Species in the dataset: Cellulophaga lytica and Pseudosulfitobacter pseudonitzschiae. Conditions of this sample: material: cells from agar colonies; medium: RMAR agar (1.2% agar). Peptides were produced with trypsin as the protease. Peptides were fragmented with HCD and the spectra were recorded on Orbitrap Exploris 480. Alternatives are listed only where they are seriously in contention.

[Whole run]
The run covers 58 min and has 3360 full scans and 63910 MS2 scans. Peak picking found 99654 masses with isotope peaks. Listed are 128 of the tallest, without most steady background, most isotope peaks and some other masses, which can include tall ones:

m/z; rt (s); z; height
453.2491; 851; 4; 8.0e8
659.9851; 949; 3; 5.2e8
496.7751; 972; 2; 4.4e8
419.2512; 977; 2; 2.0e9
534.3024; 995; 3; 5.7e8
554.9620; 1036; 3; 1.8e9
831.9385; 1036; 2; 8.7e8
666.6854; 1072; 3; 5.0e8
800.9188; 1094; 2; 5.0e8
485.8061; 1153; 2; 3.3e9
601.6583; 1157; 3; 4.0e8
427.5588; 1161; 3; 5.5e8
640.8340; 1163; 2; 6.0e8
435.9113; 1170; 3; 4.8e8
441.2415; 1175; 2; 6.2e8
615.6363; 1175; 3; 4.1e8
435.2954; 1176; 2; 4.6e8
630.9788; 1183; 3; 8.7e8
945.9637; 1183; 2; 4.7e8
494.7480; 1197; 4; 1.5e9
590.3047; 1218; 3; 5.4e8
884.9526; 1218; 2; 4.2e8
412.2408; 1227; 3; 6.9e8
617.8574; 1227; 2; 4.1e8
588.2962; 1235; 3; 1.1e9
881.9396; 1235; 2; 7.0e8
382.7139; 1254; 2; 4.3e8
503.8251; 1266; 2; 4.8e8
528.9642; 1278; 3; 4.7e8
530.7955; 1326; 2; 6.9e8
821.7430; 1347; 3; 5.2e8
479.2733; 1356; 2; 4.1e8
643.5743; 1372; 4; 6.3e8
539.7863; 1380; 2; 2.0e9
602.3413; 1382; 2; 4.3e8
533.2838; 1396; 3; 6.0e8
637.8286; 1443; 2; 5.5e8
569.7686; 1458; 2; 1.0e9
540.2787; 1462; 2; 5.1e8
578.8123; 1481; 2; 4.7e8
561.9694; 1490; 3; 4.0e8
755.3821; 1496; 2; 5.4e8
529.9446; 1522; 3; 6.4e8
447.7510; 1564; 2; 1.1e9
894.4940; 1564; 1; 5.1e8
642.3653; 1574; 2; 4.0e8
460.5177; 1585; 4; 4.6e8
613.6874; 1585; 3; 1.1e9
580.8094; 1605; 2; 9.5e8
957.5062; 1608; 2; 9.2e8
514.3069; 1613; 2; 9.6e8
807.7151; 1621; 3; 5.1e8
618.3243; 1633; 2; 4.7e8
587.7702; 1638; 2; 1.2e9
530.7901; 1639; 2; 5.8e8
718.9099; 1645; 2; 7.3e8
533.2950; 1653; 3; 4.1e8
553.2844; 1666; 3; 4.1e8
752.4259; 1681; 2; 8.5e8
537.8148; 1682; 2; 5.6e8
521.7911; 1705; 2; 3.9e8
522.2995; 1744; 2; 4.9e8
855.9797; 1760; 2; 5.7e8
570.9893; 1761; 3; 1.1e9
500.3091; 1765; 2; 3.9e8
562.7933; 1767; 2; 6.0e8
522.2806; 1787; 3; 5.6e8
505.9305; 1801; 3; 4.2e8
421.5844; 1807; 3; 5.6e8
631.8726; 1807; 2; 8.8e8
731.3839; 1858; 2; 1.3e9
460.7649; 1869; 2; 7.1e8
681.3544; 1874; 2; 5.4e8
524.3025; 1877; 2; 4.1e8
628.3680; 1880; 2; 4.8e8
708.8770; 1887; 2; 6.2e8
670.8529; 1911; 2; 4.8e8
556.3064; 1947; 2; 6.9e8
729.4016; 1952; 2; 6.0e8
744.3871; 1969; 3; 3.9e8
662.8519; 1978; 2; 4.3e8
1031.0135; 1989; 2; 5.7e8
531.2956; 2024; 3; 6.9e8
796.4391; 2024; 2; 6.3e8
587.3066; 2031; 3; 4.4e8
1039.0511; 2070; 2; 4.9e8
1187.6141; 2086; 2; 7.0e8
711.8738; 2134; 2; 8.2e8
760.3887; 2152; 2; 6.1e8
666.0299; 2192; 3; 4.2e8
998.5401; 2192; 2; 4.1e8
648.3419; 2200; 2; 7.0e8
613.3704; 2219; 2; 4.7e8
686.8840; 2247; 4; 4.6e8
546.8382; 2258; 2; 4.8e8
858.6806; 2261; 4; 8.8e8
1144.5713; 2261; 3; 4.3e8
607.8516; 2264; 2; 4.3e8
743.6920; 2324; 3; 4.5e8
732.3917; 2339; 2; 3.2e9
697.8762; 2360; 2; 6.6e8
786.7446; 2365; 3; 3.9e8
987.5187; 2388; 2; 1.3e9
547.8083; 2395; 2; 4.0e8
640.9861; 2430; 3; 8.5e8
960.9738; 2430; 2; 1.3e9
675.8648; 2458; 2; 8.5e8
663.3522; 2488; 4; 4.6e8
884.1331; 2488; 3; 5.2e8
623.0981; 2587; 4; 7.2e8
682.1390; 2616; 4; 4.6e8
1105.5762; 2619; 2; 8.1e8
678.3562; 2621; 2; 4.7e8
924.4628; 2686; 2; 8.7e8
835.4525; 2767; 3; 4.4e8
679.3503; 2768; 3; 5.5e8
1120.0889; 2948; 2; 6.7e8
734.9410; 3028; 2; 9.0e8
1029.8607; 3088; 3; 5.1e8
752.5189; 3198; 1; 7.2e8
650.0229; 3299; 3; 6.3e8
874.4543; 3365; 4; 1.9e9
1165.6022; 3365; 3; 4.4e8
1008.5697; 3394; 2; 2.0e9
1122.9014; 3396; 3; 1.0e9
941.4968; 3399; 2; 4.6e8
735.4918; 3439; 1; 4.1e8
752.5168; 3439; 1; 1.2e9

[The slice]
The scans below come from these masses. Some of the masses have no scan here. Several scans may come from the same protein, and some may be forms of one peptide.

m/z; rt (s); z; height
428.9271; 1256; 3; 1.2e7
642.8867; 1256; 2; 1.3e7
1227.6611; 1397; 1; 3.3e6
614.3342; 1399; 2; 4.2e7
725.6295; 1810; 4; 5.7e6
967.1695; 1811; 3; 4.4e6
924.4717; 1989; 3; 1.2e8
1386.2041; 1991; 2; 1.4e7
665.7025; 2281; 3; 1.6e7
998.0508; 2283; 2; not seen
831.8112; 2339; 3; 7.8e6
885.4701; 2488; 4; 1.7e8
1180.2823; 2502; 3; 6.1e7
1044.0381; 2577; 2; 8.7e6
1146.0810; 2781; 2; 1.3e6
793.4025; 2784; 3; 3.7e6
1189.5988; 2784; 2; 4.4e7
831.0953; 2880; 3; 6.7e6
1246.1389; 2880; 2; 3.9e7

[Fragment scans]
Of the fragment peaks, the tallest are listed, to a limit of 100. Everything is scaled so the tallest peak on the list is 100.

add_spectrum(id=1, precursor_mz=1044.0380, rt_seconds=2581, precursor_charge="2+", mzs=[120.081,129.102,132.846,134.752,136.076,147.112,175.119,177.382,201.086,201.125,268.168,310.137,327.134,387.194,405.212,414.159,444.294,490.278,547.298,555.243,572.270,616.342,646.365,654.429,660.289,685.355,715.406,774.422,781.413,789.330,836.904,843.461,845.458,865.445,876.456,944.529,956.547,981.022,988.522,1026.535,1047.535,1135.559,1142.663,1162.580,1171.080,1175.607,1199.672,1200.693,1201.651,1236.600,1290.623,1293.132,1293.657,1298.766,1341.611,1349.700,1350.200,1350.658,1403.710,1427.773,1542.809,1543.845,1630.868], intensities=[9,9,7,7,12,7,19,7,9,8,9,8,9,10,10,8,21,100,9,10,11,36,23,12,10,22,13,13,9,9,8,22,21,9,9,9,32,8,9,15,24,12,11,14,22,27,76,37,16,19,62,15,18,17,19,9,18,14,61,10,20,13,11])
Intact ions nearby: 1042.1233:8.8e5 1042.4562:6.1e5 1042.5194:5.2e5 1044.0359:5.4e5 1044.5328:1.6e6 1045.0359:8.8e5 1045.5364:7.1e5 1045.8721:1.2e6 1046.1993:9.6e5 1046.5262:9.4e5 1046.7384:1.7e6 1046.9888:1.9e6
Fragment assignments: 175.119 -> y1 | 327.134 -> b4-18 | 414.159 -> b5-18 | 444.294 -> y4 | 616.342 -> y6 | 660.289 -> b7 | 715.406 -> y7 | 789.330 -> b8 | 843.461 -> y8 | 956.547 -> y9 | 1142.663 -> y11 | 1199.672 -> y12 | 1298.766 -> y13 | 1427.773 -> y14 | 1542.809 -> y15
Top hit: DASASLDEVGSVLQVGDGIVR
Conf.: 99%
Could also be: none
Protein: ATP synthase subunit alpha (atpA, F0RHV5)

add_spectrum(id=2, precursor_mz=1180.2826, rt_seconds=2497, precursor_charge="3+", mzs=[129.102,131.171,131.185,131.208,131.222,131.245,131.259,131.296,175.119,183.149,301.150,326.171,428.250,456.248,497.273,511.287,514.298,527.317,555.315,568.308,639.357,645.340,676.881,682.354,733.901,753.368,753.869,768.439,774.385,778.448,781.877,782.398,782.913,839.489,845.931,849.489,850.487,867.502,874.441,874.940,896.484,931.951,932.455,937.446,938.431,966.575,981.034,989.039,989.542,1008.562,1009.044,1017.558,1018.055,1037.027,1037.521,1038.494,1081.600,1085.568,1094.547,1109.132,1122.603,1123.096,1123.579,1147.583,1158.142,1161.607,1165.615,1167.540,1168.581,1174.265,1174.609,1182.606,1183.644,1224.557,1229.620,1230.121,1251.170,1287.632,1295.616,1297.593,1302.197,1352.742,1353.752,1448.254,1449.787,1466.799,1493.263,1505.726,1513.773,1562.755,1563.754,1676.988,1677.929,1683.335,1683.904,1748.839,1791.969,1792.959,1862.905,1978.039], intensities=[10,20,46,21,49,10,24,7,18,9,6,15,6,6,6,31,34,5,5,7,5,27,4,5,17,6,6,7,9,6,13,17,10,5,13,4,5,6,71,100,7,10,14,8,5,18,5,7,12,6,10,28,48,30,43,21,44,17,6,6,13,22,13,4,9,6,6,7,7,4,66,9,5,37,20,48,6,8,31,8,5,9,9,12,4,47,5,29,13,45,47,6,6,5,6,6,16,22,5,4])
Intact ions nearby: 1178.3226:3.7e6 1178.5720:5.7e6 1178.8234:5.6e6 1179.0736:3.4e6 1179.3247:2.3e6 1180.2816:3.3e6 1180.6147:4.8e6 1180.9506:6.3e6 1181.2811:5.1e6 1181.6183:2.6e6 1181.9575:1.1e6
Fragment assignments: 129.102 -> a2 | 175.119 -> y1 | 301.150 -> internal-DGK | 326.171 -> internal-PID | 428.250 -> a5 | 456.248 -> b5 | 497.273 -> y4-17 | 511.287 -> internal-PIDGK | 514.298 -> y4 | 527.317 -> a6 | 555.315 -> b6 | 568.308 -> internal-PIDGKG | 639.357 -> b13-18^2+ | 645.340 -> y5 | 676.881 -> b14^2+ | 733.901 -> b15^2+ | 753.368 -> y13^2+ | 753.869 -> y13^2+ isotope | 768.439 -> b8 | 774.385 -> y6 | 781.877 -> y14^2+ | 845.931 -> y15^2+ | 849.489 -> b9-18 | 850.487 -> b9-17 | 867.502 -> b9 | 874.441 -> y16^2+ | 874.940 -> y16^2+ isotope | 896.484 -> b18^2+ | 931.951 -> y17^2+ | 932.455 -> y17^2+ isotope | 937.446 -> y7 | 966.575 -> b10 | 989.039 -> b20^2+ | 989.542 -> b20^2+ isotope | 1008.562 -> b21-18^2+ | 1009.044 -> b21-17^2+ | 1017.558 -> b21^2+ | 1018.055 -> b21^2+ isotope | 1037.027 -> y19^2+ | 1037.521 -> y19^2+ isotope | 1038.494 -> y8 | 1081.600 -> b11 | 1158.142 -> b24^2+ | 1165.615 -> b12-17 | 1167.540 -> y9 | 1174.265 -> p-18^3+ | 1174.609 -> p-17^3+ | 1224.557 -> y10 | 1229.620 -> y23^2+ | 1230.121 -> y23^2+ isotope | 1251.170 -> b26^2+ | 1352.742 -> b14 | 1353.752 -> b14 isotope | 1449.787 -> b15-17 | 1466.799 -> b15 | 1505.726 -> y13 | 1562.755 -> y14 | 1563.754 -> y14 isotope | 1791.969 -> b18 | 1792.959 -> b18 isotope | 1862.905 -> y17
Top hit: VGEGIVGRVVDTLGNPIDGKGPIAGETYEMPLER
Conf.: 99%
Could also be: none
Protein: ATP synthase subunit alpha (atpA, F0RHV5)

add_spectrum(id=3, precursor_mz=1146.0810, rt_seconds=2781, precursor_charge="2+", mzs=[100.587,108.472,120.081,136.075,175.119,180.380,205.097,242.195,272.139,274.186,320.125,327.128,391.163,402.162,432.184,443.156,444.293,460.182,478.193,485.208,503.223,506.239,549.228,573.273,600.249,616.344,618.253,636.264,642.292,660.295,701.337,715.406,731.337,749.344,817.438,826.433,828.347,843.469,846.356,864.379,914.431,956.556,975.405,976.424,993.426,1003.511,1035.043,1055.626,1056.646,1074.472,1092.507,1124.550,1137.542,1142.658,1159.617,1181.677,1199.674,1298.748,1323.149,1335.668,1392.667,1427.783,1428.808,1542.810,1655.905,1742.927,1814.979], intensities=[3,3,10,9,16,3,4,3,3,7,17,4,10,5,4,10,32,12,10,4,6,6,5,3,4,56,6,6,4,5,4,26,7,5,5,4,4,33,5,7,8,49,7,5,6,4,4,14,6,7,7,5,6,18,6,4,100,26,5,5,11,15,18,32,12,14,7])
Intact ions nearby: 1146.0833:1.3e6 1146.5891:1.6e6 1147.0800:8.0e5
Relative to scan 1, this peptide measures about 204.09 Da heavier. Recurring here: that scan's y7, y8, y9, y11, y12, y13, y14 and y15. Moved by the same mass: scan 1's b7 to 864.379 (b9 here), b8 to 993.426 (b10 here).
Fragment assignments: 120.081 -> imm(F) | 175.119 -> y1 | 205.097 -> b2 | 274.186 -> y2 | 320.125 -> b3 | 391.163 -> b4 | 444.293 -> y4 | 460.182 -> b5-18 | 478.193 -> b5 | 549.228 -> b6 | 616.344 -> y6 | 618.253 -> b7-18 | 636.264 -> b7 | 715.406 -> y7 | 731.337 -> b8-18 | 749.344 -> b8 | 826.433 -> y8-17 | 843.469 -> y8 | 846.356 -> b9-18 | 864.379 -> b9 | 956.556 -> y9 | 975.405 -> b10-18 | 993.426 -> b10 | 1035.043 -> y21-18^2+ | 1055.626 -> y10 | 1074.472 -> b11-18 | 1142.658 -> y11 | 1181.677 -> y12-18 | 1199.674 -> y12 | 1298.748 -> y13 | 1427.783 -> y14 | 1542.810 -> y15 | 1655.905 -> y16 | 1742.927 -> y17
Top hit: GFDASASLDEVGSVLQVGDGIVR
Conf.: 99%
Could also be: none
Protein: ATP synthase subunit alpha (atpA, F0RHV5)

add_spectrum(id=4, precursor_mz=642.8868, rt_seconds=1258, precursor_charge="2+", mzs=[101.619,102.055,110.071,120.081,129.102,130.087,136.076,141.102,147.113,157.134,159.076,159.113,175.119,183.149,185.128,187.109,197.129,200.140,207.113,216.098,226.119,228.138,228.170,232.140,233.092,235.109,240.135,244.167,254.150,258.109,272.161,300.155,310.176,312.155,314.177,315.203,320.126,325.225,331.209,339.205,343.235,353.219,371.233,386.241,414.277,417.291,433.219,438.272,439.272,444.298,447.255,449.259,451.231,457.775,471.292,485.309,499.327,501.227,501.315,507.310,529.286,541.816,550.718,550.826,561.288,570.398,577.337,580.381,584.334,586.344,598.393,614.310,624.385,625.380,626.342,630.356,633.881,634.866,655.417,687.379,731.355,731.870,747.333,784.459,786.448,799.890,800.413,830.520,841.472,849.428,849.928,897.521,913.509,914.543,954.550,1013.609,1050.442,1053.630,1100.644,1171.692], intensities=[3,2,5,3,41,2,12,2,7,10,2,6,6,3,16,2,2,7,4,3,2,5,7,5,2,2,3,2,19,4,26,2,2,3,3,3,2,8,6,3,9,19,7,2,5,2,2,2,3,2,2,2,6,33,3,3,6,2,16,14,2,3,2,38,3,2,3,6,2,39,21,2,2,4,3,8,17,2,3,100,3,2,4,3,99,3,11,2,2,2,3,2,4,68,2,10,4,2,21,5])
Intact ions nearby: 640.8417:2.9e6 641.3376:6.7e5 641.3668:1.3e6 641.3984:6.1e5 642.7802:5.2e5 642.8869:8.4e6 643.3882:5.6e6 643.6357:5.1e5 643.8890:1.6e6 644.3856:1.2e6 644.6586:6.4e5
Fragment assignments: 102.055 -> imm(E) | 157.134 -> a2 | 159.076 -> internal-AS | 159.113 -> internal-SV-28 | 175.119 -> y1 | 185.128 -> b2 | 187.109 -> internal-SV | 228.170 -> internal-VK | 232.140 -> y2 | 244.167 -> a3 | 254.150 -> b3-18 | 272.161 -> b3 | 300.155 -> internal-EGI | 315.203 -> internal-SVK | 331.209 -> y3 | 343.235 -> a4 | 353.219 -> b4-18 | 371.233 -> b4 | 386.241 -> internal-ASVK | 444.298 -> y4 | 449.259 -> y9-17^2+ | 457.775 -> y9^2+ | 499.327 -> b5 | 501.315 -> y5 | 507.310 -> y10^2+ | 541.816 -> y11-18^2+ | 550.826 -> y11^2+ | 570.398 -> a6 | 577.337 -> y12-18^2+ | 580.381 -> b6-18 | 586.344 -> y12^2+ | 598.393 -> b6 | 630.356 -> y6 | 633.881 -> p-18^2+ | 655.417 -> b7 | 687.379 -> y7 | 784.459 -> b8 | 786.448 -> y8 | 841.472 -> b9 | 897.521 -> y9-17 | 914.543 -> y9 | 1013.609 -> y10 | 1053.630 -> b11 | 1100.644 -> y11
Top hit: IASVKVGEGIVGR
Conf.: 99%
Could also be: none
Protein: ATP synthase subunit alpha (atpA, F0RHV5)

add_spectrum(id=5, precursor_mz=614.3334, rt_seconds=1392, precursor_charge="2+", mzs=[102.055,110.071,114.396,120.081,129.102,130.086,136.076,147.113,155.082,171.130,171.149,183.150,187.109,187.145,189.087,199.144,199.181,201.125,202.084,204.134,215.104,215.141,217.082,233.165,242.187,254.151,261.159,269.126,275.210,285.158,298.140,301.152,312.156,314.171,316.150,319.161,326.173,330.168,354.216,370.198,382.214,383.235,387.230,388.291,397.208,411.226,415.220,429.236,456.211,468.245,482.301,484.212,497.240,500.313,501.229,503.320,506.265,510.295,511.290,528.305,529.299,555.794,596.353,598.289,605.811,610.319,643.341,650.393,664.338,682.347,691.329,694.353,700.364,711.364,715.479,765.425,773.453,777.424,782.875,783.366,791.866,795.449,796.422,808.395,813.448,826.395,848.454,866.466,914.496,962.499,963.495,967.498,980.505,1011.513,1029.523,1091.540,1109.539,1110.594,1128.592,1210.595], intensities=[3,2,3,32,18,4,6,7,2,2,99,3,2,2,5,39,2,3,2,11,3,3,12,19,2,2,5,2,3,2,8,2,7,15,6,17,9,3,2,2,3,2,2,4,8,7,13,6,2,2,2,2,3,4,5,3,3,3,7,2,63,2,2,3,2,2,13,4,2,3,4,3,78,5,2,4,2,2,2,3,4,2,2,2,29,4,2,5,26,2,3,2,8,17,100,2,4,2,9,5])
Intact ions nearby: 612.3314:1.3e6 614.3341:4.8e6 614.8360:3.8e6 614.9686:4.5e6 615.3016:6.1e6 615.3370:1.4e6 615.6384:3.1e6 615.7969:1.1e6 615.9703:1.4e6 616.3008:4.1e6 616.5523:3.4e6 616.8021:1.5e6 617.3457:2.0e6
Fragment assignments: 129.102 -> y1-18 | 130.086 -> y1-17 | 147.113 -> y1 | 171.149 -> a2 | 187.109 -> y2-17 | 187.145 -> internal-TL-28 | 189.087 -> internal-DT-28 | 199.144 -> b2 | 204.134 -> y2 | 215.104 -> internal-VD | 215.141 -> internal-TL | 217.082 -> internal-DT | 269.126 -> internal-GNP | 285.158 -> internal-LGN | 298.140 -> internal-VDT-18 | 301.152 -> y3-18 | 312.156 -> internal-DTL-18 | 314.171 -> b3 | 316.150 -> internal-VDT | 319.161 -> y3 | 326.173 -> internal-PID | 330.168 -> internal-DTL | 397.208 -> b4-18 | 415.220 -> b4 | 429.236 -> internal-VDTL | 506.265 -> y10-18^2+ | 510.295 -> b5-18 | 511.290 -> y5-18 | 528.305 -> b5 | 529.299 -> y5 | 555.794 -> y11-18^2+ | 643.341 -> y6 | 682.347 -> b7-17 | 700.364 -> y7 | 796.422 -> b8 | 813.448 -> y8 | 914.496 -> y9 | 1011.513 -> y10-18 | 1029.523 -> y10 | 1128.592 -> y11
Top hit: VVDTLGNPIDGK
Conf.: 99%
Could also be: none
Protein: ATP synthase subunit alpha (atpA, F0RHV5)

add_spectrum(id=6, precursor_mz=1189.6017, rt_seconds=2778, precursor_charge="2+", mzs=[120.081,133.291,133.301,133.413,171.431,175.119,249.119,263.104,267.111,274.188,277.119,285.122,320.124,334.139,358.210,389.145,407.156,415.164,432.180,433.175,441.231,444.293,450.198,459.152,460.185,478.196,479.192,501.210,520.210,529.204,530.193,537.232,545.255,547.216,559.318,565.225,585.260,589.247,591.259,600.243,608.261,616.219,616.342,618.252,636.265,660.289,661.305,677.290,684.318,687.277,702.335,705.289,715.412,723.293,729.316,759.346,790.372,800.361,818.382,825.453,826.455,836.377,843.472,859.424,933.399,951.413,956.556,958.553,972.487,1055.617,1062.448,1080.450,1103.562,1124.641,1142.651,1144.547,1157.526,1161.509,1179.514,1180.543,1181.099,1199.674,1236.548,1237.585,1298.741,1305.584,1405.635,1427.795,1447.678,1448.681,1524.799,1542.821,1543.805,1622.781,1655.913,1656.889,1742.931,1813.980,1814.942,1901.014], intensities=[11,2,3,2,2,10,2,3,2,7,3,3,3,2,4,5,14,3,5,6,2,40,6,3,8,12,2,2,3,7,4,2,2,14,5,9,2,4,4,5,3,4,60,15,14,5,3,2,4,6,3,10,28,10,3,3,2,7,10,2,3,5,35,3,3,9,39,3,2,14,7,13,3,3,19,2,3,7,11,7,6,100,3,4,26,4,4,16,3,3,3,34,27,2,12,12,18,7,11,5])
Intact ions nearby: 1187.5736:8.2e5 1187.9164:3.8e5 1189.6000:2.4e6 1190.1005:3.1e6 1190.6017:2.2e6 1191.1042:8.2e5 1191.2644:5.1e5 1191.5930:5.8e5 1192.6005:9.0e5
Relative to scan 3, the neutral mass is about 87.04 Da heavier. The peaks in common include scan 3's y10, y11, y12, y13, y14, y15, y16 and y17. Shifted by that mass: scan 3's b3 to 407.156 (b4 here), b4 to 478.196 (b5 here), b5 to 565.225 (b6 here), b6 to 636.265 (b7 here), b7 to 723.293 (b8 here).
Fragment assignments: 120.081 -> imm(F) | 175.119 -> y1 | 263.104 -> internal-FD | 274.188 -> y2 | 320.124 -> internal-GFD | 334.139 -> internal-FDA | 389.145 -> b4-18 | 407.156 -> b4 | 444.293 -> y4 | 450.198 -> a5 | 460.185 -> b5-18 | 478.196 -> b5 | 537.232 -> a6 | 547.216 -> b6-18 | 559.318 -> y5 | 565.225 -> b6 | 616.342 -> y6 | 618.252 -> b7-18 | 636.265 -> b7 | 705.289 -> b8-18 | 715.412 -> y7 | 723.293 -> b8 | 818.382 -> b9-18 | 825.453 -> y8-18 | 826.455 -> y8-17 | 836.377 -> b9 | 843.472 -> y8 | 933.399 -> b10-18 | 951.413 -> b10 | 956.556 -> y9 | 1055.617 -> y10 | 1062.448 -> b11-18 | 1080.450 -> b11 | 1124.641 -> y11-18 | 1142.651 -> y11 | 1161.509 -> b12-18 | 1179.514 -> b12 | 1181.099 -> p-17^2+ | 1199.674 -> y12 | 1236.548 -> b13 | 1298.741 -> y13 | 1305.584 -> b14-18 | 1427.795 -> y14 | 1524.799 -> y15-18 | 1542.821 -> y15 | 1655.913 -> y16 | 1742.931 -> y17 | 1813.980 -> y18 | 1901.014 -> y19
Top hit: SGFDASASLDEVGSVLQVGDGIVR
Conf.: 99%
Could also be: none
Protein: ATP synthase subunit alpha (atpA, F0RHV5)

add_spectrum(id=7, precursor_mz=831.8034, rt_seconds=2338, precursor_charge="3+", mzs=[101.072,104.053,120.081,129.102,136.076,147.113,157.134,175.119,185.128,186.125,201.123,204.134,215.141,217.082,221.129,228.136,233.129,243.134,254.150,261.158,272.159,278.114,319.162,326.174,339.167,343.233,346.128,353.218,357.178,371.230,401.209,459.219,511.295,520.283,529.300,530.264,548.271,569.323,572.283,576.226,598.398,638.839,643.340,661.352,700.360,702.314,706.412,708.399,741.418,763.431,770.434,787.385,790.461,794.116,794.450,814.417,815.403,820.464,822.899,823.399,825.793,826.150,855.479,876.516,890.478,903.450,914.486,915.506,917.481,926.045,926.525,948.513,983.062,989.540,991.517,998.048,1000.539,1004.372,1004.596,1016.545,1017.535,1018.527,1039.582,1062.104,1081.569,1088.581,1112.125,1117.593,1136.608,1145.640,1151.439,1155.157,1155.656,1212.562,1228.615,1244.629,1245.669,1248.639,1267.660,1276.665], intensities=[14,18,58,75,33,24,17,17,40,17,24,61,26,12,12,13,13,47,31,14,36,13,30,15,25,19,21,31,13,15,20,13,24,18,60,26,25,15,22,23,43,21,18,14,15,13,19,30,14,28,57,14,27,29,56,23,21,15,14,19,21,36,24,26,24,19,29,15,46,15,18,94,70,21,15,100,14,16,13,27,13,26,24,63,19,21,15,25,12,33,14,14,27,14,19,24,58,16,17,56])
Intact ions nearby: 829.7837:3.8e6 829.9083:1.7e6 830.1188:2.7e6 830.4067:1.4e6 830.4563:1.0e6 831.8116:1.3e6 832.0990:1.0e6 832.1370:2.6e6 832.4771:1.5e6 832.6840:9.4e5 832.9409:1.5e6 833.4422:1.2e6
Compared with scan 4, this peptide measures about 1208.63 Da heavier. Shared peaks include scan 4's b2, b3, b4 and b6. Shifted by that mass, divided by the ion's charge: that scan's y9^2+ to 1062.104 (y21^2+ here), y11^2+ to 1155.157 (y23^2+ here).
Fragment assignments: 129.102 -> y1-18 | 147.113 -> y1 | 157.134 -> a2 | 185.128 -> b2 | 186.125 -> y2-18 | 204.134 -> y2 | 254.150 -> b3-18 | 272.159 -> b3 | 319.162 -> y3 | 326.174 -> internal-PID | 343.233 -> a4 | 353.218 -> b4-18 | 357.178 -> internal-GEGI | 371.230 -> b4 | 511.295 -> y5-18 | 529.300 -> y5 | 598.398 -> b6 | 643.340 -> y6 | 700.360 -> y7 | 741.418 -> y22^3+ | 770.434 -> y15^2+ | 790.461 -> b16^2+ | 794.116 -> y24^3+ | 794.450 -> y24^3+ isotope | 825.793 -> p-18^3+ | 855.479 -> y17^2+ | 914.486 -> y9 | 926.045 -> b19^2+ | 948.513 -> y19^2+ | 983.062 -> b20^2+ | 989.540 -> y20-17^2+ | 998.048 -> y20^2+ | 1062.104 -> y21^2+ | 1145.640 -> b23^2+ | 1155.157 -> y23^2+ | 1155.656 -> y23^2+ isotope
Top hit: IASVKVGEGIVGRVVDTLGNPIDGK
Conf.: 90%
Could also be: none
Protein: ATP synthase subunit alpha (atpA, F0RHV5)

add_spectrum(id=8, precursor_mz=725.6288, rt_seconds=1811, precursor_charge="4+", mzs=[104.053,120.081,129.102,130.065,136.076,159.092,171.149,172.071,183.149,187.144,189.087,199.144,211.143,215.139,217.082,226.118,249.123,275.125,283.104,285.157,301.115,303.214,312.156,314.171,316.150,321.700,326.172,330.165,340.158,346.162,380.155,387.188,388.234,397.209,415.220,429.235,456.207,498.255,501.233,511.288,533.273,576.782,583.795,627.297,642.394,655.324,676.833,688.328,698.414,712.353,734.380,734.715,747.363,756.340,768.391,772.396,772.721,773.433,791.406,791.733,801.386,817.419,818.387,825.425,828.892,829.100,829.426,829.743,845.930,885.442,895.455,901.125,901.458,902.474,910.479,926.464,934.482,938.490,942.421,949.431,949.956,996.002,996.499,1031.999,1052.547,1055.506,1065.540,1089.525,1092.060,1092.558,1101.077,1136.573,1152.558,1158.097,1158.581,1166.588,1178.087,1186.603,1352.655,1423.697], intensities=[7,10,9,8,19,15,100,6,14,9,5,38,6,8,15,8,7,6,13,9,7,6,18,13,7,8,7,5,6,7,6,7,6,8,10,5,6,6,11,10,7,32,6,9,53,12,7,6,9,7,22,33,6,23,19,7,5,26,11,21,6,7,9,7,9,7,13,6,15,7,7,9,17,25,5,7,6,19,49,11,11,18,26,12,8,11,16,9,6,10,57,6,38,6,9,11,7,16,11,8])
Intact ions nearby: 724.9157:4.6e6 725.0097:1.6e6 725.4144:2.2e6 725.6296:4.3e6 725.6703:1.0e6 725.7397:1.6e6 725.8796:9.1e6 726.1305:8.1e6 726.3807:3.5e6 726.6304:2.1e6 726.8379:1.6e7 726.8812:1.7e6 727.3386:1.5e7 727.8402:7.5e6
Compared with scan 5, the neutral mass is about 1671.83 Da heavier. The peaks in common include that scan's b2, b3 and b4.
Fragment assignments: 104.053 -> imm(M) | 129.102 -> y1-18 | 136.076 -> imm(Y) | 171.149 -> a2 | 172.071 -> internal-GN | 183.149 -> internal-PI-28 | 187.144 -> internal-TL-28 | 189.087 -> internal-DT-28 | 199.144 -> b2 | 211.143 -> internal-PI | 215.139 -> internal-TL | 217.082 -> internal-DT | 285.157 -> internal-LGN | 303.214 -> y2 | 312.156 -> internal-DTL-18 | 314.171 -> b3 | 316.150 -> internal-VDT | 321.700 -> y5^2+ | 326.172 -> internal-PID | 330.165 -> internal-DTL | 387.188 -> internal-DTLG | 397.209 -> b4-18 | 415.220 -> b4 | 429.235 -> internal-VDTL | 511.288 -> internal-PIDGK | 533.273 -> y8^2+ | 583.795 -> y9^2+ | 642.394 -> y5 | 676.833 -> y11^2+ | 712.353 -> y12^2+ | 734.380 -> y20^3+ | 734.715 -> y20^3+ isotope | 772.396 -> y21^3+ | 773.433 -> y6 | 791.406 -> y22^3+ | 817.419 -> y14^2+ | 829.100 -> y23^3+ | 845.930 -> y15^2+ | 885.442 -> y7-17 | 901.125 -> y25^3+ | 901.458 -> y16-17^2+ | 902.474 -> y7 | 938.490 -> y17^2+ | 996.002 -> y18^2+ | 996.499 -> y18^2+ isotope | 1052.547 -> y19^2+ | 1055.506 -> b21-17^2+ | 1065.540 -> y8 | 1092.060 -> y20-18^2+ | 1092.558 -> y20-17^2+ | 1101.077 -> y20^2+ | 1158.097 -> y21^2+ | 1166.588 -> y9 | 1178.087 -> b23^2+ | 1186.603 -> y22^2+ | 1352.655 -> y11 | 1423.697 -> y12
Top hit: VVDTLGNPIDGKGPIAGETYEMPLERK
Conf.: 99%
Could also be: none
Protein: ATP synthase subunit alpha (atpA, F0RHV5)

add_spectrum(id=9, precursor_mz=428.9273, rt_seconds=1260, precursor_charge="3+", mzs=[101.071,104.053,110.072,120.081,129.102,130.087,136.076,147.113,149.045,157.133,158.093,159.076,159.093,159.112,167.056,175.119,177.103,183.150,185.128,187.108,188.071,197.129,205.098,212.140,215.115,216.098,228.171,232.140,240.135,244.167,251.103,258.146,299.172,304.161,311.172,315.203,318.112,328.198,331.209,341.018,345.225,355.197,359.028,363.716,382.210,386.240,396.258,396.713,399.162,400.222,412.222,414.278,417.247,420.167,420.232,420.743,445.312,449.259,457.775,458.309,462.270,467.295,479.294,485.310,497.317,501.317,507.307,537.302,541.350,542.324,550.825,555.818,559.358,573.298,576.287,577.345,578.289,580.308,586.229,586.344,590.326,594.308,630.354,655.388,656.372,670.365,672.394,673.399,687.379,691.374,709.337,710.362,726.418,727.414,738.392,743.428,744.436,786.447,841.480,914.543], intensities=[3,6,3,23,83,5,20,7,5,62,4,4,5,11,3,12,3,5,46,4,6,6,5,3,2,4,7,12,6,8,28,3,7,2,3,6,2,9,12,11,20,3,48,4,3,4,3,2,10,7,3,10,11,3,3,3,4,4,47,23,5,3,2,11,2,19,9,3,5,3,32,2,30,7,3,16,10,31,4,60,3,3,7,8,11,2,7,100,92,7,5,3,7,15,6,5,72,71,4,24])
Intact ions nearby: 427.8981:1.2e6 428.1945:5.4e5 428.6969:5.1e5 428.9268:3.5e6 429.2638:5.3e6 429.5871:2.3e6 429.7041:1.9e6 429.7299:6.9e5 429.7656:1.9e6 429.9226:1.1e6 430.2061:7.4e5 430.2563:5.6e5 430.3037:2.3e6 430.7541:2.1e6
The same neutral mass as scan 4, at another charge and at about the same time. Shared peaks include that scan's y6, y7, y8, y9, y9^2+, y10^2+, y11^2+ and y12^2+.
Fragment assignments: 157.133 -> a2 | 158.093 -> y1-17 | 175.119 -> y1 | 185.128 -> b2 | 215.115 -> y2-17 | 232.140 -> y2 | 240.135 -> internal-ASV-18 | 244.167 -> a3 | 258.146 -> internal-ASV | 315.203 -> internal-SVK | 331.209 -> y3 | 386.240 -> internal-ASVK | 449.259 -> y9-17^2+ | 457.775 -> y9^2+ | 501.317 -> y5 | 507.307 -> y10^2+ | 550.825 -> y11^2+ | 586.344 -> y12^2+ | 630.354 -> y6 | 687.379 -> y7 | 786.447 -> y8 | 841.480 -> b9 | 914.543 -> y9
Top hit: IASVKVGEGIVGR
Conf.: 99%
Could also be: none
Protein: ATP synthase subunit alpha (atpA, F0RHV5)
Likely interfering peptide: IANTILGR/2 at m/z 429.26, with 299.172 -> b3 | 345.225 -> y3 | 400.222 -> b4 | 458.309 -> y4 | 559.358 -> y5 | 673.399 -> y6 | 744.436 -> y7

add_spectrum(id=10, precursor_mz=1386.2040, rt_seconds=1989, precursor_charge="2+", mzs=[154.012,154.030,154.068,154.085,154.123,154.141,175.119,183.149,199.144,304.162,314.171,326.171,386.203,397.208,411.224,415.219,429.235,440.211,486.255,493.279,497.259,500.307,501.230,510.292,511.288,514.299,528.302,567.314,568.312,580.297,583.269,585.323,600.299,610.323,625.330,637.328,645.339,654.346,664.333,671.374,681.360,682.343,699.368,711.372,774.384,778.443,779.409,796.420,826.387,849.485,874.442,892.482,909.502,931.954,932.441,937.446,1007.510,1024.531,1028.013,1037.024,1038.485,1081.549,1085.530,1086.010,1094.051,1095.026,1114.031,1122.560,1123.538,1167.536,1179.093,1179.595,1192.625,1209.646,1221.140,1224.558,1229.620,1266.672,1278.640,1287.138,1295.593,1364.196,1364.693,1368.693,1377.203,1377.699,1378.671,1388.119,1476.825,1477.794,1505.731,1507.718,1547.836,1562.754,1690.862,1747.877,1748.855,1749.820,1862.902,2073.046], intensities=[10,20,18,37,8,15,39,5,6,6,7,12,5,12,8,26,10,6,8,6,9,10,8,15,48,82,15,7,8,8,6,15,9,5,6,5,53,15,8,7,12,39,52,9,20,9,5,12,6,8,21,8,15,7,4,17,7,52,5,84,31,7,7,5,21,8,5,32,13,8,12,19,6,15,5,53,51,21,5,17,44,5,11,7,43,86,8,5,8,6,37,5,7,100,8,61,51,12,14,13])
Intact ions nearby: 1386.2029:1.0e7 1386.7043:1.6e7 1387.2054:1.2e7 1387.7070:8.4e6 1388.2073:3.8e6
Against scan 8, the neutral mass is about 128.09 Da lighter. The peaks in common include scan 8's b2, b3 and b4. Moved by the same mass: scan 8's y2 to 175.119 (y1 here), y5 to 514.299 (y4 here), y6 to 645.339 (y5 here), y7 to 774.384 (y6 here), y8 to 937.446 (y7 here).
Fragment assignments: 175.119 -> y1 | 199.144 -> b2 | 304.162 -> y2 | 314.171 -> b3 | 326.171 -> internal-PID | 386.203 -> internal-TLGN | 397.208 -> b4-18 | 415.219 -> b4 | 429.235 -> internal-VDTL | 440.211 -> internal-NPID | 500.307 -> a5 | 510.292 -> b5-18 | 511.288 -> internal-PIDGK | 514.299 -> y4 | 528.302 -> b5 | 567.314 -> b6-18 | 568.312 -> internal-PIDGKG | 585.323 -> b6 | 625.330 -> b13-17^2+ | 645.339 -> y5 | 671.374 -> a7 | 681.360 -> b7-18 | 682.343 -> b7-17 | 699.368 -> b7 | 774.384 -> y6 | 796.420 -> b8 | 874.442 -> y16^2+ | 892.482 -> b9-17 | 909.502 -> b9 | 931.954 -> y17^2+ | 937.446 -> y7 | 1007.510 -> b10-17 | 1024.531 -> b10 | 1028.013 -> y19-18^2+ | 1037.024 -> y19^2+ | 1038.485 -> y8 | 1081.549 -> b11 | 1085.530 -> y20-17^2+ | 1094.051 -> y20^2+ | 1114.031 -> y21-17^2+ | 1122.560 -> y21^2+ | 1167.536 -> y9 | 1179.093 -> y22^2+ | 1179.595 -> y22^2+ isotope | 1192.625 -> b12-17 | 1209.646 -> b12 | 1224.558 -> y10 | 1229.620 -> y23^2+ | 1266.672 -> b13 | 1287.138 -> y24^2+ | 1295.593 -> y11 | 1377.203 -> p-18^2+ | 1377.699 -> p-17^2+ | 1476.825 -> b15 | 1505.731 -> y13 | 1547.836 -> b16 | 1562.754 -> y14 | 1690.862 -> y15 | 1747.877 -> y16 | 1862.902 -> y17 | 2073.046 -> y19
Top hit: VVDTLGNPIDGKGPIAGETYEMPLER
Conf.: 99%
Could also be: none
Protein: ATP synthase subunit alpha (atpA, F0RHV5)

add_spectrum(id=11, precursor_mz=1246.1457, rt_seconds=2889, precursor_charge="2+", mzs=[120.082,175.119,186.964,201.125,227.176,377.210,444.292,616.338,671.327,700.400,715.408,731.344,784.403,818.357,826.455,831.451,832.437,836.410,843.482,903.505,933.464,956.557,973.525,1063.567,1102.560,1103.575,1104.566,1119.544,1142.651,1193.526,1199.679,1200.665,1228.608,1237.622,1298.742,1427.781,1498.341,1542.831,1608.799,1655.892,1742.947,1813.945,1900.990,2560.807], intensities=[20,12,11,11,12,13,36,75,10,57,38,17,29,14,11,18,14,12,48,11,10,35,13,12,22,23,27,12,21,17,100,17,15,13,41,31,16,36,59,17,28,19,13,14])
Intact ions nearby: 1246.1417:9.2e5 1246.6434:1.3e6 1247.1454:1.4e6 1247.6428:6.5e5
Compared with scan 6, the neutral mass is about 113.09 Da heavier. Shared peaks include that scan's y12, y13, y14, y15, y16, y17, y18 and y19. Shifted by that mass: that scan's b11 to 1193.526 (b12 here).
Fragment assignments: 120.082 -> imm(F) | 175.119 -> y1 | 201.125 -> b2 | 444.292 -> y4 | 616.338 -> y6 | 715.408 -> y7 | 731.344 -> b8-18 | 818.357 -> b9-18 | 826.455 -> y8-17 | 843.482 -> y8 | 956.557 -> y9 | 1142.651 -> y11 | 1193.526 -> b12 | 1199.679 -> y12 | 1237.622 -> p-17^2+ | 1298.742 -> y13 | 1427.781 -> y14 | 1542.831 -> y15 | 1655.892 -> y16 | 1742.947 -> y17 | 1813.945 -> y18 | 1900.990 -> y19
Top hit: LSGFDASASLDEVGSVLQVGDGIVR
Conf.: 99%
Could also be: none
Protein: ATP synthase subunit alpha (atpA, F0RHV5)

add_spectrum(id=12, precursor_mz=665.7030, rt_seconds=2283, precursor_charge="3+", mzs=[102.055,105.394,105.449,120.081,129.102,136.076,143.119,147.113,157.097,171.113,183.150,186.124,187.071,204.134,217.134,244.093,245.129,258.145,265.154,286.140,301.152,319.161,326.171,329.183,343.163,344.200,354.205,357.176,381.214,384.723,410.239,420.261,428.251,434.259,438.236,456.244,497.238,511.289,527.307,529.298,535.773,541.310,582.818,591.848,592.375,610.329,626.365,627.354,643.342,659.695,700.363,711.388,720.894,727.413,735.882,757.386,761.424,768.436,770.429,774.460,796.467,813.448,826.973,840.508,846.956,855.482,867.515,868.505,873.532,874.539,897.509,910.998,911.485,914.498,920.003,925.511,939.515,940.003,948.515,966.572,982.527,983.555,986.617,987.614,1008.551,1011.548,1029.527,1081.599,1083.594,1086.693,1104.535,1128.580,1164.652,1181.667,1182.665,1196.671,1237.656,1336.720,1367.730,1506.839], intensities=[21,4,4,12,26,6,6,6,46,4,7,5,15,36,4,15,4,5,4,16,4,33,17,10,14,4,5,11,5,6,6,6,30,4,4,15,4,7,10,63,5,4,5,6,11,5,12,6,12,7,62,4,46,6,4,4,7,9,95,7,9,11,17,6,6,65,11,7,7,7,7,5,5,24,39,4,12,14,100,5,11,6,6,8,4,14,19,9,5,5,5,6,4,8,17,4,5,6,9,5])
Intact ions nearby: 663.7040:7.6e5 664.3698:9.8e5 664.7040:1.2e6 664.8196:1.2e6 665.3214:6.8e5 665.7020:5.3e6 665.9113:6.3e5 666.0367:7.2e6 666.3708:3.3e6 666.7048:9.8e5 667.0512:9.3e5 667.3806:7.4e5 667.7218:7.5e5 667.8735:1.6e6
Compared with scan 7, this peptide measures about 498.30 Da lighter. Shared peaks include scan 7's y3, y5, y6, y7, y9, y15^2+, y17^2+ and y19^2+. Moved by the same mass, divided by the ion's charge: scan 7's b16^2+ to 541.310 (b11^2+ here).
Fragment assignments: 102.055 -> imm(E) | 129.102 -> a2 | 143.119 -> internal-GI-28 | 147.113 -> y1 | 157.097 -> b2 | 171.113 -> internal-GI | 186.124 -> y2-18 | 187.071 -> internal-GE | 204.134 -> y2 | 244.093 -> internal-GEG | 258.145 -> a3 | 265.154 -> y5^2+ | 286.140 -> b3 | 301.152 -> y3-18 | 319.161 -> y3 | 326.171 -> internal-PID | 343.163 -> b4 | 357.176 -> internal-GEGI | 384.723 -> b8^2+ | 428.251 -> a5 | 434.259 -> b9^2+ | 438.236 -> b5-18 | 456.244 -> b5 | 511.289 -> y5-18 | 529.298 -> y5 | 541.310 -> b11^2+ | 582.818 -> b12-18^2+ | 643.342 -> y6 | 659.695 -> p-18^3+ | 700.363 -> y7 | 720.894 -> y14^2+ | 761.424 -> y15-18^2+ | 768.436 -> b8 | 770.429 -> y15^2+ | 813.448 -> y8 | 826.973 -> y16^2+ | 855.482 -> y17^2+ | 867.515 -> b9 | 910.998 -> y18-18^2+ | 911.485 -> y18-17^2+ | 914.498 -> y9 | 920.003 -> y18^2+ | 939.515 -> y19-18^2+ | 940.003 -> y19-17^2+ | 948.515 -> y19^2+ | 966.572 -> b10 | 1029.527 -> y10 | 1081.599 -> b11 | 1128.580 -> y11 | 1164.652 -> b12-18
Top hit: VGEGIVGRVVDTLGNPIDGK
Conf.: 99%
Could also be: none
Protein: ATP synthase subunit alpha (atpA, F0RHV5)

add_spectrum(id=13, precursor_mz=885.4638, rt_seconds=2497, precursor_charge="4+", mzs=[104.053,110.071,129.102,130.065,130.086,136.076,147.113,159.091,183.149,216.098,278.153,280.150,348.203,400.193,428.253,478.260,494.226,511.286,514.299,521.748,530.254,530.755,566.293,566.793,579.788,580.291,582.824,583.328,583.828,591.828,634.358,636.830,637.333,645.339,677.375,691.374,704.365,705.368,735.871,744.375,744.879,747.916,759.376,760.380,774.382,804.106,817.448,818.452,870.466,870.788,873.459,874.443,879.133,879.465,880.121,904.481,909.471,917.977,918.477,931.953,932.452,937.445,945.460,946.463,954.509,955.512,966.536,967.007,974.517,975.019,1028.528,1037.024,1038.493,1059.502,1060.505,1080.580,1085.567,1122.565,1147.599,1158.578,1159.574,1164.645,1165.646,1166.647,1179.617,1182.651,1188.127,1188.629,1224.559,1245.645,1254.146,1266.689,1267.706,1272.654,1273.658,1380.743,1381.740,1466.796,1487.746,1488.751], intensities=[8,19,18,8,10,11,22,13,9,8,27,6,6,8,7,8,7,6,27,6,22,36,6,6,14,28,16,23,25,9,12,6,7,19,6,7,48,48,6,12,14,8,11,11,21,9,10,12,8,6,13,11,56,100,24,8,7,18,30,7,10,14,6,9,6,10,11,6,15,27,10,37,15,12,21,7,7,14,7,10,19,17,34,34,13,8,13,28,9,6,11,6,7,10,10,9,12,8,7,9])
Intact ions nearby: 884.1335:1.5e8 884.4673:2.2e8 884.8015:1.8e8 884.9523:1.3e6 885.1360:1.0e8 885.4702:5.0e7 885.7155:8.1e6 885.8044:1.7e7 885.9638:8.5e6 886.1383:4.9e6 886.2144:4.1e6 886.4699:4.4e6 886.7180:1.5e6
The same neutral mass as scan 2, in a different charge state and at about the same time. The peaks in common include scan 2's y5, y6, y7, y8, y10, y16^2+, y17^2+ and y19^2+.
Fragment assignments: 104.053 -> imm(M) | 129.102 -> a2 | 136.076 -> imm(Y) | 514.299 -> y4 | 582.824 -> b12-18^2+ | 591.828 -> b12^2+ | 645.339 -> y5 | 774.382 -> y6 | 874.443 -> y16^2+ | 931.953 -> y17^2+ | 932.452 -> y17^2+ isotope | 937.445 -> y7 | 1028.528 -> y29^3+ | 1037.024 -> y19^2+ | 1038.493 -> y8 | 1164.645 -> b12-18 | 1182.651 -> b12 | 1224.559 -> y10 | 1466.796 -> b15
Top hit: VGEGIVGRVVDTLGNPIDGKGPIAGETYEMPLER
Conf.: 90%
Could also be: none
Protein: ATP synthase subunit alpha (atpA, F0RHV5)

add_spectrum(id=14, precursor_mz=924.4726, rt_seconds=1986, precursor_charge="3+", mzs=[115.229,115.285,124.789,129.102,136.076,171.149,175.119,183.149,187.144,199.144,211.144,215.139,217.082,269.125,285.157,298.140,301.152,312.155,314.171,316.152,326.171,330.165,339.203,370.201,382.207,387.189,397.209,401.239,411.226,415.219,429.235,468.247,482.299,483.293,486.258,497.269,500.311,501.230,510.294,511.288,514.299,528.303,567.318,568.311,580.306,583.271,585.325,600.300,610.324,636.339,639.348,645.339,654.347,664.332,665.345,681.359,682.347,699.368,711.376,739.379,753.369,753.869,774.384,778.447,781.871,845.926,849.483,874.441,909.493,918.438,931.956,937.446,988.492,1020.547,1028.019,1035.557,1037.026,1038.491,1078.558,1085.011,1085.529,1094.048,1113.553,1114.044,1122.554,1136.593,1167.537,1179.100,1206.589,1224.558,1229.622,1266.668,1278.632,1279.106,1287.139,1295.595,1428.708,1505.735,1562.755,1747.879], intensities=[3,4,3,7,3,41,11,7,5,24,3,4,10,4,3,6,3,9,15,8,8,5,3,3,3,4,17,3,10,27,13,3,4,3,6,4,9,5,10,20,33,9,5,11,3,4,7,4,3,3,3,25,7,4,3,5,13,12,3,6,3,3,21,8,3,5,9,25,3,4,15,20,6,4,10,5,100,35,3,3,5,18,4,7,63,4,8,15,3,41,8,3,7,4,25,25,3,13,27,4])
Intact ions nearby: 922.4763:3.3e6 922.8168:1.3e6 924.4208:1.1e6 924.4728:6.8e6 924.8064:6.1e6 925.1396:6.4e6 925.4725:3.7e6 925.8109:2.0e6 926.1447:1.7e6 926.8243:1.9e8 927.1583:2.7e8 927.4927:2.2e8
The same neutral mass as scan 10, in a different charge state and at about the same time. Recurring here: scan 10's y16^2+, y17^2+, y19^2+, y20^2+, y21^2+, y22^2+, y23^2+ and y24^2+.
Fragment assignments: 136.076 -> imm(Y) | 171.149 -> a2 | 175.119 -> y1 | 183.149 -> internal-PI-28 | 187.144 -> internal-TL-28 | 199.144 -> b2 | 211.144 -> internal-PI | 215.139 -> internal-TL | 217.082 -> internal-DT | 269.125 -> internal-GNP | 285.157 -> internal-LGN | 298.140 -> internal-VDT-18 | 301.152 -> internal-DGK | 312.155 -> internal-DTL-18 | 314.171 -> b3 | 316.152 -> internal-VDT | 326.171 -> internal-PID | 330.165 -> internal-DTL | 339.203 -> internal-GPIA | 382.207 -> internal-LGNP | 387.189 -> internal-DTLG | 397.209 -> b4-18 | 415.219 -> b4 | 429.235 -> internal-VDTL | 468.247 -> internal-PIAGE | 497.269 -> y4-17 | 500.311 -> a5 | 510.294 -> b5-18 | 511.288 -> internal-PIDGK | 514.299 -> y4 | 528.303 -> b5 | 567.318 -> b6-18 | 568.311 -> internal-PIDGKG | 585.325 -> b6 | 645.339 -> y5 | 681.359 -> b7-18 | 682.347 -> b7-17 | 699.368 -> b7 | 753.369 -> y13^2+ | 753.869 -> y13^2+ isotope | 774.384 -> y6 | 845.926 -> y15^2+ | 874.441 -> y16^2+ | 931.956 -> y17^2+ | 937.446 -> y7 | 988.492 -> y18^2+ | 1028.019 -> y19-18^2+ | 1037.026 -> y19^2+ | 1038.491 -> y8 | 1085.529 -> y20-17^2+ | 1094.048 -> y20^2+ | 1113.553 -> y21-18^2+ | 1114.044 -> y21-17^2+ | 1122.554 -> y21^2+ | 1167.537 -> y9 | 1179.100 -> y22^2+ | 1224.558 -> y10 | 1229.622 -> y23^2+ | 1266.668 -> b13 | 1287.139 -> y24^2+ | 1295.595 -> y11 | 1505.735 -> y13 | 1562.755 -> y14 | 1747.879 -> y16
Top hit: VVDTLGNPIDGKGPIAGETYEMPLER
Conf.: 99%
Could also be: none
Protein: ATP synthase subunit alpha (atpA, F0RHV5)

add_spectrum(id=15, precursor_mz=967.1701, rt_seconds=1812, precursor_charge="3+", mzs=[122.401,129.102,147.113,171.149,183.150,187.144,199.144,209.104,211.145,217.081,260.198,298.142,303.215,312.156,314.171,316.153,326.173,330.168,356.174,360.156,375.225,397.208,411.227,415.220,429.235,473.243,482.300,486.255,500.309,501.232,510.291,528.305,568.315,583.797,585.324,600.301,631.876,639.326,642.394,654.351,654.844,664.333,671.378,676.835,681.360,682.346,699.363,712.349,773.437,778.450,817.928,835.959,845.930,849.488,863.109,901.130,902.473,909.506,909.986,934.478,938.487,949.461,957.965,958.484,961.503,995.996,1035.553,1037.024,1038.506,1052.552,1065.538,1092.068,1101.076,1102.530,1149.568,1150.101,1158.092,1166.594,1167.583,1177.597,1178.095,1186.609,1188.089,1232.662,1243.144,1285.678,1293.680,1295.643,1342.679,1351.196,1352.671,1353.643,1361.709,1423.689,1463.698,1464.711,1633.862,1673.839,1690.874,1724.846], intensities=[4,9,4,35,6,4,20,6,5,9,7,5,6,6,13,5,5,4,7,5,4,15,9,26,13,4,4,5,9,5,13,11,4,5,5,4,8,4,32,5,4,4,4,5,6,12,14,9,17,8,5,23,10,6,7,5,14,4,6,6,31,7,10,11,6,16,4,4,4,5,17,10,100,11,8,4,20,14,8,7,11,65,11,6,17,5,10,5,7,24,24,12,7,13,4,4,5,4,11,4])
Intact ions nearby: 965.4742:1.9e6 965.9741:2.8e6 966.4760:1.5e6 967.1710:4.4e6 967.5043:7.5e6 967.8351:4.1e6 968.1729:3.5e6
Same neutral mass as scan 8, in a different charge state and at about the same time. Recurring here: that scan's y15^2+, y17^2+, y18^2+, y19^2+, y20^2+, y21^2+, y22^2+ and y25^3+.
Fragment assignments: 129.102 -> y1-18 | 147.113 -> y1 | 171.149 -> a2 | 183.150 -> internal-PI-28 | 199.144 -> b2 | 211.145 -> internal-PI | 217.081 -> internal-DT | 298.142 -> internal-VDT-18 | 303.215 -> y2 | 312.156 -> internal-DTL-18 | 314.171 -> b3 | 316.153 -> internal-VDT | 326.173 -> internal-PID | 330.168 -> internal-DTL | 397.208 -> b4-18 | 415.220 -> b4 | 429.235 -> internal-VDTL | 500.309 -> a5 | 510.291 -> b5-18 | 528.305 -> b5 | 583.797 -> y9^2+ | 585.324 -> b6 | 639.326 -> y10-18^2+ | 642.394 -> y5 | 671.378 -> a7 | 676.835 -> y11^2+ | 681.360 -> b7-18 | 682.346 -> b7-17 | 699.363 -> b7 | 712.349 -> y12^2+ | 773.437 -> y6 | 845.930 -> y15^2+ | 901.130 -> y25^3+ | 902.473 -> y7 | 909.506 -> b9 | 909.986 -> y16^2+ | 938.487 -> y17^2+ | 961.503 -> p-17^3+ | 995.996 -> y18^2+ | 1052.552 -> y19^2+ | 1065.538 -> y8 | 1092.068 -> y20-18^2+ | 1101.076 -> y20^2+ | 1149.568 -> y9-17 | 1158.092 -> y21^2+ | 1166.594 -> y9 | 1177.597 -> y22-18^2+ | 1178.095 -> b23^2+ | 1186.609 -> y22^2+ | 1243.144 -> y23^2+ | 1293.680 -> y24^2+ | 1295.643 -> y10 | 1342.679 -> y25-17^2+ | 1351.196 -> y25^2+ | 1352.671 -> y11 | 1423.689 -> y12 | 1673.839 -> y15-17 | 1690.874 -> y15
Top hit: VVDTLGNPIDGKGPIAGETYEMPLERK
Conf.: 99%
Could also be: none
Protein: ATP synthase subunit alpha (atpA, F0RHV5)

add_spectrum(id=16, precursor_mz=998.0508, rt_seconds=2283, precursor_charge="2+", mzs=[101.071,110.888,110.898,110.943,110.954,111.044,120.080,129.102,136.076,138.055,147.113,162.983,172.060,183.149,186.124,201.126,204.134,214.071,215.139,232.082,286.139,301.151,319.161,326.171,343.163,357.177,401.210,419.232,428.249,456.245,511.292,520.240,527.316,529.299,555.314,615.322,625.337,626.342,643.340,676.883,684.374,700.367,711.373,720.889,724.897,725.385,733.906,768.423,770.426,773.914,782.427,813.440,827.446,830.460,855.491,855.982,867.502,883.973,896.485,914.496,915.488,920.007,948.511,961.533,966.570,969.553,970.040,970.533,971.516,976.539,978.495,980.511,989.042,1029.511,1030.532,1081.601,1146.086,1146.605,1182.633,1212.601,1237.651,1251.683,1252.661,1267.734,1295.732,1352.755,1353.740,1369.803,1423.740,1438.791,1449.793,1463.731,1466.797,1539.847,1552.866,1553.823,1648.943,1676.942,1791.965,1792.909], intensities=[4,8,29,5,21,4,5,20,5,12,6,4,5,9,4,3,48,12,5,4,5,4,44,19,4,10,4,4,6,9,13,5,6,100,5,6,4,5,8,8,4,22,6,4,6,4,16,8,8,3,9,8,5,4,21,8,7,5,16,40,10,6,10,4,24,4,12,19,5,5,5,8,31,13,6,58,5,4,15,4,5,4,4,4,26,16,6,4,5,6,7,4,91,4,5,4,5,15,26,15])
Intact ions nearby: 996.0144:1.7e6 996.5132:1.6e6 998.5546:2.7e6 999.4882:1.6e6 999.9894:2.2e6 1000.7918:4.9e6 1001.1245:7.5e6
Same neutral mass as scan 12, at another charge and at about the same time. Recurring here: scan 12's y8, y9, y10, y14^2+, y15^2+, y17^2+, y18^2+ and y19^2+.
Fragment assignments: 129.102 -> a2 | 147.113 -> y1 | 186.124 -> y2-18 | 204.134 -> y2 | 215.139 -> internal-TL | 286.139 -> b3 | 301.151 -> y3-18 | 319.161 -> y3 | 326.171 -> internal-PID | 343.163 -> b4 | 357.177 -> internal-GEGI | 428.249 -> a5 | 456.245 -> b5 | 511.292 -> y5-18 | 527.316 -> a6 | 529.299 -> y5 | 555.314 -> b6 | 625.337 -> y6-18 | 643.340 -> y6 | 676.883 -> b14^2+ | 700.367 -> y7 | 720.889 -> y14^2+ | 724.897 -> b15-18^2+ | 725.385 -> b15-17^2+ | 733.906 -> b15^2+ | 770.426 -> y15^2+ | 773.914 -> b16-17^2+ | 782.427 -> b16^2+ | 813.440 -> y8 | 830.460 -> b17-17^2+ | 855.491 -> y17^2+ | 867.502 -> b9 | 896.485 -> b18^2+ | 914.496 -> y9 | 920.007 -> y18^2+ | 948.511 -> y19^2+ | 966.570 -> b10 | 989.042 -> p-18^2+ | 1029.511 -> y10 | 1081.601 -> b11 | 1182.633 -> b12 | 1267.734 -> a13 | 1295.732 -> b13 | 1352.755 -> b14 | 1423.740 -> y14-17 | 1466.797 -> b15 | 1539.847 -> y15 | 1648.943 -> a17 | 1676.942 -> b17 | 1791.965 -> b18
Top hit: VGEGIVGRVVDTLGNPIDGK
Conf.: 99%
Could also be: none
Protein: ATP synthase subunit alpha (atpA, F0RHV5)

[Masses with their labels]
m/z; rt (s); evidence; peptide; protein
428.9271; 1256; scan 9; IASVKVGEGIVGR; atpA
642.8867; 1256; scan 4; IASVKVGEGIVGR; atpA
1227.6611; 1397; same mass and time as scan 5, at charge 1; VVDTLGNPIDGK; atpA
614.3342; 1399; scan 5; VVDTLGNPIDGK; atpA
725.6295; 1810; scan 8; VVDTLGNPIDGKGPIAGETYEMPLERK; atpA
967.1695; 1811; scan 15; VVDTLGNPIDGKGPIAGETYEMPLERK; atpA
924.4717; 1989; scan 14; VVDTLGNPIDGKGPIAGETYEMPLER; atpA
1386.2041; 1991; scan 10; VVDTLGNPIDGKGPIAGETYEMPLER; atpA
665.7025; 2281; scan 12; VGEGIVGRVVDTLGNPIDGK; atpA
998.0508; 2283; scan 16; VGEGIVGRVVDTLGNPIDGK; atpA
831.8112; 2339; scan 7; IASVKVGEGIVGRVVDTLGNPIDGK; atpA
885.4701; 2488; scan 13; VGEGIVGRVVDTLGNPIDGKGPIAGETYEMPLER; atpA
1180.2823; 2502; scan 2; VGEGIVGRVVDTLGNPIDGKGPIAGETYEMPLER; atpA
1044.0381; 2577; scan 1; DASASLDEVGSVLQVGDGIVR; atpA
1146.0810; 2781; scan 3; GFDASASLDEVGSVLQVGDGIVR; atpA
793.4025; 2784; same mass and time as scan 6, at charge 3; SGFDASASLDEVGSVLQVGDGIVR; atpA
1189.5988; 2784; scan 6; SGFDASASLDEVGSVLQVGDGIVR; atpA
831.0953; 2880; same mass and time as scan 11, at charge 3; LSGFDASASLDEVGSVLQVGDGIVR; atpA
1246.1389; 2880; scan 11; LSGFDASASLDEVGSVLQVGDGIVR; atpA

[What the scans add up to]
- Scans 1, 2, 3, 4, 5, 6, 7, 8, 9, 10, 11, 12, 13, 14, 15 and 16: 11 peptides of ATP synthase subunit alpha (atpA, F0RHV5). These scans cover residues 17-41 and 95-134 of its 526 residues.